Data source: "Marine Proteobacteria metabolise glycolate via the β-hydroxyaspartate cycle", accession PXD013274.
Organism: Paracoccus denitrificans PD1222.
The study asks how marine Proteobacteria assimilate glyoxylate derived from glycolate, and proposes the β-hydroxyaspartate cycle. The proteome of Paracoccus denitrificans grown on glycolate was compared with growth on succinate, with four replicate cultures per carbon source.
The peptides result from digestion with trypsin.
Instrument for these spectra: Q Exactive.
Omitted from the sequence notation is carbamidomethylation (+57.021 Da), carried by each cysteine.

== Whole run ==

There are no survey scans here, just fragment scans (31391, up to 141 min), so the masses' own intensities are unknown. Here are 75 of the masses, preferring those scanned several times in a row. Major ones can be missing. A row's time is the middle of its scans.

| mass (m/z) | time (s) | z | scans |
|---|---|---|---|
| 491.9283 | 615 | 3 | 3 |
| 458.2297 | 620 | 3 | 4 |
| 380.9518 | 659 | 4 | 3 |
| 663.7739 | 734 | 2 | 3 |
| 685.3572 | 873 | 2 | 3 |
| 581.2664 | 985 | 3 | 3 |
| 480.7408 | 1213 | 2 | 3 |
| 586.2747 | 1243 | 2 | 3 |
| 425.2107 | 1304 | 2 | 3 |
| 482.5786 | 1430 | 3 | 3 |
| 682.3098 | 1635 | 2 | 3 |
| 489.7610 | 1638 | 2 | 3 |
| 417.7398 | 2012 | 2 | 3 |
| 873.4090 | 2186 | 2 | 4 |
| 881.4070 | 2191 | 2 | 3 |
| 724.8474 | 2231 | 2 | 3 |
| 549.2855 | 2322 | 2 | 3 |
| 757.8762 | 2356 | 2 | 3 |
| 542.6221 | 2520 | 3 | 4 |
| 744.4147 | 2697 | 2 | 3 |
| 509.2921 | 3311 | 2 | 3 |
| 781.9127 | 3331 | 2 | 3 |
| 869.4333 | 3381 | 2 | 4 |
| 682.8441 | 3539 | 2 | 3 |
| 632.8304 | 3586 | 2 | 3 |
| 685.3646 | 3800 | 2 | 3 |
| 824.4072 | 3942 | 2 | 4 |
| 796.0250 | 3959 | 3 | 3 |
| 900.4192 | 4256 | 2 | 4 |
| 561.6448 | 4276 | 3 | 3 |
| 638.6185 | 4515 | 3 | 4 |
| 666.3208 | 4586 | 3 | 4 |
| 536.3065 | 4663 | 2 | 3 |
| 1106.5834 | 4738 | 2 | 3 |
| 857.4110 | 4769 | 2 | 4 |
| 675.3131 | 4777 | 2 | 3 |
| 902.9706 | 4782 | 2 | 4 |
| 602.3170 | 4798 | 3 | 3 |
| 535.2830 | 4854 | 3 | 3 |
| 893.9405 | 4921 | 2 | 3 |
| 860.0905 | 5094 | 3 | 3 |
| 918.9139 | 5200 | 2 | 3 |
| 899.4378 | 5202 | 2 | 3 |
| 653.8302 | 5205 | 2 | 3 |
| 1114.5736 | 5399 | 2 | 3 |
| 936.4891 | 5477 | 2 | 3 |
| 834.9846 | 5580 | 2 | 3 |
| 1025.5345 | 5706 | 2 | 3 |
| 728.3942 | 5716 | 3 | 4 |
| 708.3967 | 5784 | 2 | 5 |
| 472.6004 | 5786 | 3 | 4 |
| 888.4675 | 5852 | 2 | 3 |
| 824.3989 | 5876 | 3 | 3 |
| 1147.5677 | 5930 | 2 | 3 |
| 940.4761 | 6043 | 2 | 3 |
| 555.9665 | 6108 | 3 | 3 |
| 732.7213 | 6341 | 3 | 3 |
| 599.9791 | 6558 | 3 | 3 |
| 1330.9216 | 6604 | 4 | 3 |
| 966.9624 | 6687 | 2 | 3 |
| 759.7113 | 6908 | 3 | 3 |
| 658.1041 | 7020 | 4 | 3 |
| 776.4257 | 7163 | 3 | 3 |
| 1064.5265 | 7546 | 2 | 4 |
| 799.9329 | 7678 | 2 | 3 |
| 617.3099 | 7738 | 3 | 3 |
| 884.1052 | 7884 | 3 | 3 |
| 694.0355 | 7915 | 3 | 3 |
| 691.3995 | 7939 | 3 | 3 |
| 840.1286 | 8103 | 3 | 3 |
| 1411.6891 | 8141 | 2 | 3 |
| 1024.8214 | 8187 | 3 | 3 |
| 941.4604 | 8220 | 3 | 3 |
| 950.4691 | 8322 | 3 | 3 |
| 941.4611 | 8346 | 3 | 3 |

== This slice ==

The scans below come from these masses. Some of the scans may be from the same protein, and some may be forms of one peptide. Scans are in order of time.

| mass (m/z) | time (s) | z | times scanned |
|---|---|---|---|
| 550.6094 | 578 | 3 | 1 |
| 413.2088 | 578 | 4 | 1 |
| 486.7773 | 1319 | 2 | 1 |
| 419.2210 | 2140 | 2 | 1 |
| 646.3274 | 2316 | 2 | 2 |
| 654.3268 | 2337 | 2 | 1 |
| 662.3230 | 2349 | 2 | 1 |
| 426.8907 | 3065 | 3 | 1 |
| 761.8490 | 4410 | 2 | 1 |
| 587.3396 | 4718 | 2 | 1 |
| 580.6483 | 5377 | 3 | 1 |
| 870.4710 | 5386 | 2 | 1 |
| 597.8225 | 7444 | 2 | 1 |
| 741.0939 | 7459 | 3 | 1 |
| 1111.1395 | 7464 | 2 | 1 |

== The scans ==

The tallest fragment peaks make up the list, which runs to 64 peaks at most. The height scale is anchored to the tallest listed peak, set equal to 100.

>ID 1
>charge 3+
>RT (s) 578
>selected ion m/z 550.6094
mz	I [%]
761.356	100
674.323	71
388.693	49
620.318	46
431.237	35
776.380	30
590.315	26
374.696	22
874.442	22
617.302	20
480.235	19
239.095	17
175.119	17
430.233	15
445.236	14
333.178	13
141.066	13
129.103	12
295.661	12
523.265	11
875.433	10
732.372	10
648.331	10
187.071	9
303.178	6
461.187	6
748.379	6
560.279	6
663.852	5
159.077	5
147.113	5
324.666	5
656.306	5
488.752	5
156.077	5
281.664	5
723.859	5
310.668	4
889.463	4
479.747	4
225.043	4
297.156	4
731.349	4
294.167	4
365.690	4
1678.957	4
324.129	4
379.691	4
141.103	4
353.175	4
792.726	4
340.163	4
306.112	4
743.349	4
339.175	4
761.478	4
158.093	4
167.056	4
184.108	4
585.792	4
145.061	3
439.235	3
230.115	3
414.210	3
Matched peaks:
  175.119 y1
  303.178 y2
  431.237 y3
  560.279 y4
  617.302 y5
  674.323 y6
  761.356 y7
  874.442 y8
  585.792 y11^2+
  663.852 y12^2+
  732.372 y13^2+
  187.071 b2
  324.129 b3
  480.235 b4
  648.331 b6
  324.666 b6^2+
  776.380 b7
  388.693 b7^2+
  889.463 b8
  445.236 b8^2+
  488.752 b9^2+
  158.093 y1-17
  414.210 y3-17
  656.306 y6-18
  743.349 y7-18
  723.859 y13-17^2+
  379.691 b7-18^2+
  479.747 b9-18^2+
  159.077 a2
  145.061 int. SG
  294.167 int. HR
  297.156 int. PAQ
Proposed peptide: ADHRPAQLSGGEQQR
Probability correct: 0.99

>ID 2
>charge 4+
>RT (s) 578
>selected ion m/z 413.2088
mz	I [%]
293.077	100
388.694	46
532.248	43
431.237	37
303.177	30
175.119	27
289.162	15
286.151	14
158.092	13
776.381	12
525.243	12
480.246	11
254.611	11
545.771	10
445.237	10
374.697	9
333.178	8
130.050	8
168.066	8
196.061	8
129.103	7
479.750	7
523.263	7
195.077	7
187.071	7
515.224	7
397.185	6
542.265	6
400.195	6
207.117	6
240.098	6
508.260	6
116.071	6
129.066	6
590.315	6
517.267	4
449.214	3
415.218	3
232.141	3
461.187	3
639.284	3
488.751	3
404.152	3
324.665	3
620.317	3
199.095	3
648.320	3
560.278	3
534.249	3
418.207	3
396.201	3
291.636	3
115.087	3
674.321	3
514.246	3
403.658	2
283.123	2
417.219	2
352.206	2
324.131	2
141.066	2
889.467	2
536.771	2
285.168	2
The same neutral mass as scan 1, in a different charge state and at about the same time. Shared peaks include scan 1's b8, b8^2+, b9^2+, y1, y2, y3, y4 and y6.
Matched peaks:
  175.119 y1
  303.177 y2
  431.237 y3
  560.278 y4
  674.321 y6
  187.071 b2
  324.131 b3
  648.320 b6
  324.665 b6^2+
  776.381 b7
  388.694 b7^2+
  889.467 b8
  445.237 b8^2+
  488.751 b9^2+
  517.267 b10^2+
  545.771 b11^2+
  158.092 y1-17
  285.168 y2-18
  286.151 y2-17
  542.265 y4-18
  479.750 b9-18^2+
  508.260 b10-18^2+
  536.771 b11-18^2+
Proposed peptide: ADHRPAQLSGGEQQR
Probability correct: 0.99

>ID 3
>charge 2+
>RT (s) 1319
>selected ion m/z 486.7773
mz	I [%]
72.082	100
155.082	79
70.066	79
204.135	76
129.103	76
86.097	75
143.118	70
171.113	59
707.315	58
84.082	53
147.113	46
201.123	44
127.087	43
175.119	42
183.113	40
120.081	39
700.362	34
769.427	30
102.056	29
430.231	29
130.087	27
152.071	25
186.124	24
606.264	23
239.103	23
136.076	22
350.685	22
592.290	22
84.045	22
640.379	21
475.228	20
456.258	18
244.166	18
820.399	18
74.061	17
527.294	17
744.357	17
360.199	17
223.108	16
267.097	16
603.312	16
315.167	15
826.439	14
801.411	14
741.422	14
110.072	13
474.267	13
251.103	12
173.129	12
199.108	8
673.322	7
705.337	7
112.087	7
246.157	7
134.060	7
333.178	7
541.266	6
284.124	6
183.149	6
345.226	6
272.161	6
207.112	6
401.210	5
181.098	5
Matched peaks:
  147.113 y1
  204.135 y2
  333.178 y3
  456.258 b4
  527.294 b5
  640.379 b6
  769.427 b7
  826.439 b8
  129.103 y1-18
  130.087 y1-17
  186.124 y2-18
  315.167 y3-18
  741.422 a7
  84.045 immonium E-18
  84.082 immonium K-17
  86.097 immonium L/I
  102.056 immonium E
  112.087 immonium R-17
Proposed peptide: ARLDALEGK
Probability correct: 0.99

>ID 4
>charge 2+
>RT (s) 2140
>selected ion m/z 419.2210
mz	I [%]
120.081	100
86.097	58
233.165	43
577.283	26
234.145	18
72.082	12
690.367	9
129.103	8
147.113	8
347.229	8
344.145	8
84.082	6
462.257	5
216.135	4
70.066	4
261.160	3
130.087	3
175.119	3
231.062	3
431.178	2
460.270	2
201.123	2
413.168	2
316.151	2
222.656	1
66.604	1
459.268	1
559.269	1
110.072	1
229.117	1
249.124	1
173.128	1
Matched peaks:
  147.113 y1
  234.145 y2
  347.229 y3
  462.257 y4
  577.283 y5
  690.367 y6
  261.160 b2
  129.103 y1-18
  130.087 y1-17
  216.135 y2-18
  559.269 y5-18
  233.165 a2
  173.128 int. LS-28
  201.123 int. LS
  229.117 int. ID
  231.062 int. DD
  316.151 int. DLS
  344.145 int. IDD
  431.178 int. DDLS
  84.082 immonium K-17
  86.097 immonium L/I
  120.081 immonium F
Proposed peptide: FIDDLSK
Probability correct: 0.99

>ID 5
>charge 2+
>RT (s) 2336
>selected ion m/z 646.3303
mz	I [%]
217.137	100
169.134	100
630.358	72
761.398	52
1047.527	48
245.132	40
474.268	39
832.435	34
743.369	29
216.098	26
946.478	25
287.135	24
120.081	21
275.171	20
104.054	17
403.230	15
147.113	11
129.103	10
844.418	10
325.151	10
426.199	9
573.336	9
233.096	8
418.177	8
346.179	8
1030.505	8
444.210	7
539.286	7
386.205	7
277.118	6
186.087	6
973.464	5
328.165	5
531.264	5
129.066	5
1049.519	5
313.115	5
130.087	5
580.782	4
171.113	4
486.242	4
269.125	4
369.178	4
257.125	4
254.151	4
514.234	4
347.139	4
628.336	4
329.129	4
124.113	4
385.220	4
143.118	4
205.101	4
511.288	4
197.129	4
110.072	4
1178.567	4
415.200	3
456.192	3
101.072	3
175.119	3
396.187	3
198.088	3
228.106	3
Matched peaks:
  147.113 y1
  275.171 y3
  403.230 y4
  474.268 y5
  573.336 y6
  630.358 y7
  761.398 y8
  832.435 y9
  946.478 y10
  1047.527 y11
  1178.567 y12
  245.132 b2
  346.179 b3
  531.264 b5
  129.103 y1-18
  130.087 y1-17
  385.220 y4-18
  386.205 y4-17
  1030.505 y11-17
  580.782 y12-18^2+
  328.165 b3-18
  514.234 b5-17
  217.137 a2
  129.066 int. GA
  143.118 int. VA-28
  171.113 int. VA
  186.087 int. NA
  198.088 int. TN-18
  205.101 int. MT-28
  216.098 int. TN
  233.096 int. MT
  257.125 int. AQG
  269.125 int. TNA-18
  287.135 int. TNA
  329.129 int. MTN-18
  347.139 int. MTN
  418.177 int. MTNA
  101.072 immonium Q
  104.054 immonium M
Proposed peptide: LMTNAMGVAQGAK
Probability correct: 0.99

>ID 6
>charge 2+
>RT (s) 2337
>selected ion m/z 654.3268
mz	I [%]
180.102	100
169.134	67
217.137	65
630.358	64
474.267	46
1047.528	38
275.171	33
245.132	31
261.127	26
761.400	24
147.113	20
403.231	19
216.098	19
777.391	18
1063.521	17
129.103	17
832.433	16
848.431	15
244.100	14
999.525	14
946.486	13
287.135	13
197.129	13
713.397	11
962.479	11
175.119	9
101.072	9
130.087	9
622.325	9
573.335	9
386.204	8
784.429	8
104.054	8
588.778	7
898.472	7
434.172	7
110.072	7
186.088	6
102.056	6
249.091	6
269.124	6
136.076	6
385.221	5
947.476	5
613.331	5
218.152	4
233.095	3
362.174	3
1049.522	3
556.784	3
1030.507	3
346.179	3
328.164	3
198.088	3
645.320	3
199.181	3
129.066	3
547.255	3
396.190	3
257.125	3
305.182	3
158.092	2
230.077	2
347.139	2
Relative to scan 5, the neutral mass is about 15.99 Da heavier. Recurring here: scan 5's y4, y5, y6, y7, y8, y9, y10 and y11. Moved by the same mass: scan 5's b2 to 261.127, b3 to 362.174, b5 to 547.255.
Matched peaks:
  147.113 y1
  218.152 y2
  275.171 y3
  403.231 y4
  474.267 y5
  573.335 y6
  630.358 y7
  761.400 y8
  832.433 y9
  946.486 y10
  1047.528 y11
  261.127 b2
  362.174 b3
  547.255 b5
  129.103 y1-18
  130.087 y1-17
  385.221 y4-18
  386.204 y4-17
  613.331 y7-17
  1030.507 y11-17
  588.778 y12-18^2+
  197.129 b2-64
  622.325 prec-64^2+
  645.320 prec-18^2+
  257.125 int. AQG
  269.124 int. TNA-18
  287.135 int. TNA
  328.164 int. AQGA
  434.172 int. M(+15.99)TNA
  101.072 immonium Q
  104.054 immonium M
Proposed peptide: LM(+15.99)TNAMGVAQGAK
Probability correct: 0.99

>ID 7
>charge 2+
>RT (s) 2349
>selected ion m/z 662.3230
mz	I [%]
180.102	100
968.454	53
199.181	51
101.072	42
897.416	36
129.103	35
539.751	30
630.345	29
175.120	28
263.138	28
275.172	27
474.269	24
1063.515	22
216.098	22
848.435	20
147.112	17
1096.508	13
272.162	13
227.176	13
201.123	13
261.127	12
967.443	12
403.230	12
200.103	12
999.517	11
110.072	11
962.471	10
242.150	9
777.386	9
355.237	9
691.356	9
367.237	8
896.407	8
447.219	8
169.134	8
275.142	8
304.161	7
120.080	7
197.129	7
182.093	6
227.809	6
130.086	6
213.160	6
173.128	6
Relative to scan 6, the neutral mass is about 15.99 Da heavier. Recurring here: scan 6's b2, y1, y3, y4, y5 and y7. Moved by the same mass: that scan's y8 to 777.386, y9 to 848.435, y10 to 962.471, y11 to 1063.515.
Matched peaks:
  147.112 y1
  275.172 y3
  403.230 y4
  474.269 y5
  630.345 y7
  777.386 y8
  848.435 y9
  962.471 y10
  1063.515 y11
  261.127 b2
  129.103 y1-18
  130.086 y1-17
  201.123 y2-17
  999.517 y11-64
  197.129 b2-64
  101.072 immonium Q
Proposed peptide: LM(+15.99)TNAM(+15.99)GVAQGAK
Probability correct: 0.99

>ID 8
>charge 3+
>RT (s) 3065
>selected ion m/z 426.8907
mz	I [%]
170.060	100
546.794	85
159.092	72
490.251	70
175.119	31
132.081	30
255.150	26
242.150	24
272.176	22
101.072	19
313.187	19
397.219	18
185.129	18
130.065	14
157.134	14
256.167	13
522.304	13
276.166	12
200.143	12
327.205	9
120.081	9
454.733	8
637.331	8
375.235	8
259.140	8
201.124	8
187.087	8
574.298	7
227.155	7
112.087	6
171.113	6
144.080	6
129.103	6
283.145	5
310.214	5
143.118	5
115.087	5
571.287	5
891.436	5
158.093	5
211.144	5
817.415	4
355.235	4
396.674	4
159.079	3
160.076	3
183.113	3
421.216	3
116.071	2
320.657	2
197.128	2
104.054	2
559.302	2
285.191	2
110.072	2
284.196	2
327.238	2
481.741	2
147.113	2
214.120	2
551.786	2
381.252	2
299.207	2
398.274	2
Matched peaks:
  175.119 y1
  276.166 y2
  375.235 y3
  522.304 y4
  637.331 y5
  397.219 y6^2+
  454.733 y7^2+
  490.251 y8^2+
  546.794 y9^2+
  158.093 y1-17
  259.140 y2-17
  891.436 y7-17
  481.741 y8-17^2+
  272.176 a2
  421.216 prec-17^3+
  157.134 int. LA-28
  183.113 int. VT-18
  185.129 int. LA
  201.124 int. VT
  112.087 immonium R-17
  120.081 immonium F
  159.092 immonium W
Proposed peptide: WLADRDFVTR
Probability correct: 0.99

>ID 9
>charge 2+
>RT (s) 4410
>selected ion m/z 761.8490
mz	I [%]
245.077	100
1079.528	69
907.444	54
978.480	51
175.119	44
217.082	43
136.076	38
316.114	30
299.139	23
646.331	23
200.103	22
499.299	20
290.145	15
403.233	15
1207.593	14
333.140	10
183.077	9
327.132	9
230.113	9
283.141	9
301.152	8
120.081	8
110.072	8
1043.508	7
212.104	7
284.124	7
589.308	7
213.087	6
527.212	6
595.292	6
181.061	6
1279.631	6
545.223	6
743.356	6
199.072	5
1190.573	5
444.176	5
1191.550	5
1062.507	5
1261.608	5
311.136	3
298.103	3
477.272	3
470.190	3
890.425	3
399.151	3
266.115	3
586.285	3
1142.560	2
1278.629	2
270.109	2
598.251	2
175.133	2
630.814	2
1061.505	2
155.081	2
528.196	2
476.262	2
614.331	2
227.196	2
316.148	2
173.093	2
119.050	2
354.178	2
Matched peaks:
  175.119 y1
  290.145 y2
  403.233 y3
  589.308 y4
  646.331 y5
  907.444 y7
  978.480 y8
  1079.528 y9
  1207.593 y10
  1278.629 y11
  245.077 b2
  316.114 b3
  444.176 b4
  545.223 b5
  743.356 y6-17
  890.425 y7-17
  1061.505 y9-18
  1062.507 y9-17
  1190.573 y10-17
  595.292 y10-18^2+
  1261.608 y11-17
  630.814 y11-18^2+
  298.103 b3-18
  527.212 b5-18
  528.196 b5-17
  598.251 b6-18
  217.082 a2
  155.081 int. TA-18
  173.093 int. TA
  200.103 int. AQ
  212.104 int. QT-18
  230.113 int. QT
  283.141 int. AQT-18
  301.152 int. AQT
  120.081 immonium F
Proposed peptide: DEAQTAFNGWIDR
Probability correct: 0.99

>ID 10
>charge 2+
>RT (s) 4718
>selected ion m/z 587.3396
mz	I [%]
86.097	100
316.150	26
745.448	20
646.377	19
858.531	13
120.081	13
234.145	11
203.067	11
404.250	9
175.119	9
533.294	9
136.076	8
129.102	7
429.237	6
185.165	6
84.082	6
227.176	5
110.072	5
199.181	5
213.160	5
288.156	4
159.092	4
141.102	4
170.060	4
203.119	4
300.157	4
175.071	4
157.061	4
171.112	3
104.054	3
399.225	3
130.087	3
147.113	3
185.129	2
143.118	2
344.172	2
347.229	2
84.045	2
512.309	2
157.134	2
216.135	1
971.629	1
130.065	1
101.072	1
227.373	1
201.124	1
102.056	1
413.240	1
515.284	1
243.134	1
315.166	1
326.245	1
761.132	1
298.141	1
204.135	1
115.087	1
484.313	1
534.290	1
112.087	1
Matched peaks:
  147.113 y1
  234.145 y2
  347.229 y3
  404.250 y4
  533.294 y5
  646.377 y6
  745.448 y7
  858.531 y8
  203.067 b2
  316.150 b3
  429.237 b4
  129.102 y1-18
  130.087 y1-17
  216.135 y2-18
  515.284 y5-18
  298.141 b3-18
  175.071 a2
  288.156 a3
  143.118 int. GI-28
  171.112 int. GI
  185.165 int. LV-28
  199.181 int. IL-28
  201.124 int. IS
  213.160 int. LV
  227.176 int. IL
  243.134 int. LE
  300.157 int. LEG
  326.245 int. ILV
  399.225 int. VLEG
  413.240 int. LEGI
  84.045 immonium E-18
  84.082 immonium K-17
  86.097 immonium L/I
  102.056 immonium E
Proposed peptide: SDILVLEGISK
Probability correct: 0.99

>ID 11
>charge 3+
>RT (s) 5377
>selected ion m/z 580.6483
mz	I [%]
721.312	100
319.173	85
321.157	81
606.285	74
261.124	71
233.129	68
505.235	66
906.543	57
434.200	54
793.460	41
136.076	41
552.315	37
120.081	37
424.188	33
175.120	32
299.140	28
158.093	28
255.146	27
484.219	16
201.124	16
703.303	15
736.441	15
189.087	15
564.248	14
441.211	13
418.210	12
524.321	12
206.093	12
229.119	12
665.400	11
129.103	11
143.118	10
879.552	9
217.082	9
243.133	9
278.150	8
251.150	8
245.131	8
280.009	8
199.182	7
Matched peaks:
  175.120 y1
  319.173 y3
  434.200 y4
  505.235 y5
  606.285 y6
  721.312 y7
  189.087 b2
  552.315 b5
  665.400 b6
  736.441 b7
  793.460 b8
  906.543 b9
  158.093 y1-17
  703.303 y7-18
  524.321 a5
  201.124 int. LD-28
  217.082 int. DT
  229.119 int. LD
  251.150 int. LH
Proposed peptide: STLLHIAGLLDTADSGR
Probability correct: 0.99

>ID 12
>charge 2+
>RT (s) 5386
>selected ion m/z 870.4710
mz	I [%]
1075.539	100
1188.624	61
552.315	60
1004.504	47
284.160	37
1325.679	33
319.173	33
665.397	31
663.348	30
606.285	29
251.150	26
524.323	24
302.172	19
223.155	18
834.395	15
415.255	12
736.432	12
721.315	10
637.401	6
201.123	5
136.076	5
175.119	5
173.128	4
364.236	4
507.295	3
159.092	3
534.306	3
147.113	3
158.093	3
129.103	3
The same neutral mass as scan 11, at another charge and at about the same time. Recurring here: scan 11's b5, b6, b7, y1, y3, y6 and y7.
Matched peaks:
  175.119 y1
  319.173 y3
  606.285 y6
  721.315 y7
  834.395 y8
  1004.504 y10
  1075.539 y11
  1188.624 y12
  1325.679 y13
  663.348 y13^2+
  302.172 b3
  415.255 b4
  552.315 b5
  665.397 b6
  736.432 b7
  158.093 y1-17
  284.160 b3-18
  534.306 b5-18
  524.323 a5
  637.401 a6
  223.155 int. LH-28
  251.150 int. LH
  364.236 int. LLH
Proposed peptide: STLLHIAGLLDTADSGR
Probability correct: 0.99

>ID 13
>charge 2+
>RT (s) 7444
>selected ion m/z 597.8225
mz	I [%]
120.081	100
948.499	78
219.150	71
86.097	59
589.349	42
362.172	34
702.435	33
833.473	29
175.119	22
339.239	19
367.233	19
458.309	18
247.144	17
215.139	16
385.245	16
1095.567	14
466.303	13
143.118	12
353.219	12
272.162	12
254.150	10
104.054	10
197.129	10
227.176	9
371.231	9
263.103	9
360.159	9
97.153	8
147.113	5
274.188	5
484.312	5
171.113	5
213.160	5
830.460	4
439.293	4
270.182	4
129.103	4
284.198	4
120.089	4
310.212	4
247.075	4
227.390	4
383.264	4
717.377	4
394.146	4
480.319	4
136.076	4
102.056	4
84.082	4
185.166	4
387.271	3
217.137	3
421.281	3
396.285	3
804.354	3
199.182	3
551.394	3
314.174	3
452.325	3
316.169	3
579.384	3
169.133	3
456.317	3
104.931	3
Matched peaks:
  175.119 y1
  274.188 y2
  387.271 y3
  458.309 y4
  589.349 y5
  702.435 y6
  833.473 y7
  948.499 y8
  1095.567 y9
  247.144 b2
  362.172 b3
  219.150 a2
  185.166 int. LV-28
  213.160 int. LV
  247.075 int. DM
  263.103 int. FD
  284.198 int. ALV
  316.169 int. LMA
  360.159 int. DML
  394.146 int. FDM
  86.097 immonium L/I
  104.054 immonium M
  120.081 immonium F
Proposed peptide: VFDMLMALVR
Probability correct: 0.99

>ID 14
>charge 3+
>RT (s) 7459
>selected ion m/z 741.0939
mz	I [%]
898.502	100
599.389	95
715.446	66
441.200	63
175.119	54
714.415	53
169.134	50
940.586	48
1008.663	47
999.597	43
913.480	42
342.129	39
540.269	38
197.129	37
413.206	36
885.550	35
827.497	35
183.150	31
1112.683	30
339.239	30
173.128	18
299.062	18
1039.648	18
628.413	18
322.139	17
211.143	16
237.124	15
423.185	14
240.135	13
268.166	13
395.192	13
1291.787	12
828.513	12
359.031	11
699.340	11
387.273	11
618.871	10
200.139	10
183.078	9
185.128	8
Matched peaks:
  175.119 y1
  387.273 y3
  628.413 y5
  715.446 y6
  885.550 y8
  999.597 y9
  1112.683 y10
  322.139 b3
  913.480 b10
  1291.787 y12-17
  699.340 b8-18
  237.124 a2
  268.166 int. APV
Proposed peptide: TYGIGGPAPVPVLNGLSLQIVR
Probability correct: 0.90

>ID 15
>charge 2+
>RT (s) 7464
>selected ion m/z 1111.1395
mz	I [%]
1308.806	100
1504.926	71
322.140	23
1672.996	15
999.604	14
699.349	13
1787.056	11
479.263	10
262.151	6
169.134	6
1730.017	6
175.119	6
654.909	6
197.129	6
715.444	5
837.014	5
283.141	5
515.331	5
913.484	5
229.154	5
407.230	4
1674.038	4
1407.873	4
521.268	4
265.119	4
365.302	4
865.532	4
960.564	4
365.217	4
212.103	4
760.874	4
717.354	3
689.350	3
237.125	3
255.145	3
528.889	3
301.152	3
Same neutral mass as scan 14, in a different charge state and at about the same time. Shared peaks include scan 14's b3, b10, y1, y6 and y9.
Matched peaks:
  175.119 y1
  515.331 y4
  715.444 y6
  999.604 y9
  1308.806 y12
  654.909 y12^2+
  1407.873 y13
  1504.926 y14
  1672.996 y16
  837.014 y16^2+
  1730.017 y17
  865.532 y17^2+
  1787.056 y18
  265.119 b2
  322.140 b3
  717.354 b8
  913.484 b10
  699.349 b8-18
  237.125 a2
  169.134 int. PV-28
  197.129 int. PV
  212.103 int. GGP
  283.141 int. GGPA
  365.217 int. PAPV
Proposed peptide: TYGIGGPAPVPVLNGLSLQIVR
Probability correct: 0.99

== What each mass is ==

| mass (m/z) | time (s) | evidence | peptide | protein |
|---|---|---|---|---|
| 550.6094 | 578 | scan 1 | ADHRPAQLSGGEQQR | ABC transporter related protein (A1B342) |
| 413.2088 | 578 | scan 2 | ADHRPAQLSGGEQQR | ABC transporter related protein (A1B342) |
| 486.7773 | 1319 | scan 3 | ARLDALEGK | Accessory factor UbiK family protein (A1B462) |
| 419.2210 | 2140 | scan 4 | FIDDLSK | Accessory factor UbiK family protein (A1B462) |
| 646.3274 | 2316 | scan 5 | LMTNAMGVAQGAK | Accessory factor UbiK family protein (A1B462) |
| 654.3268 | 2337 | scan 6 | LM(+15.99)TNAMGVAQGAK | Accessory factor UbiK family protein (A1B462) |
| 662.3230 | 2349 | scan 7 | LM(+15.99)TNAM(+15.99)GVAQGAK | Accessory factor UbiK family protein (A1B462) |
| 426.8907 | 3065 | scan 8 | WLADRDFVTR | Accessory factor UbiK family protein (A1B462) |
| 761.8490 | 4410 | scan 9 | DEAQTAFNGWIDR | Accessory factor UbiK family protein (A1B462) |
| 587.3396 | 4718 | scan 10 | SDILVLEGISK | ABC transporter related protein (A1B342) |
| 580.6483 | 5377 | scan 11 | STLLHIAGLLDTADSGR | ABC transporter related protein (A1B342) |
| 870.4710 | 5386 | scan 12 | STLLHIAGLLDTADSGR | ABC transporter related protein (A1B342) |
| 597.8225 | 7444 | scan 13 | VFDMLMALVR | ABC transporter related protein (A1B342) |
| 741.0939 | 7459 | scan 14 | TYGIGGPAPVPVLNGLSLQIVR | ABC transporter related protein (A1B342) |
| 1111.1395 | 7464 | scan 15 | TYGIGGPAPVPVLNGLSLQIVR | ABC transporter related protein (A1B342) |

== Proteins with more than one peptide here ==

- Scans 1, 2, 10, 11, 12, 13, 14 and 15: 5 peptides of ABC transporter related protein (Pden_1839, A1B342). These scans cover residues 2-34, 49-65, 139-153 and 184-193 of its 220 residues.
- Scans 3, 4, 5, 6, 7, 8 and 9: 5 peptides of Accessory factor UbiK family protein (Pden_2214, A1B462). These scans cover residues 7-49 and 71-79 of its 84 residues.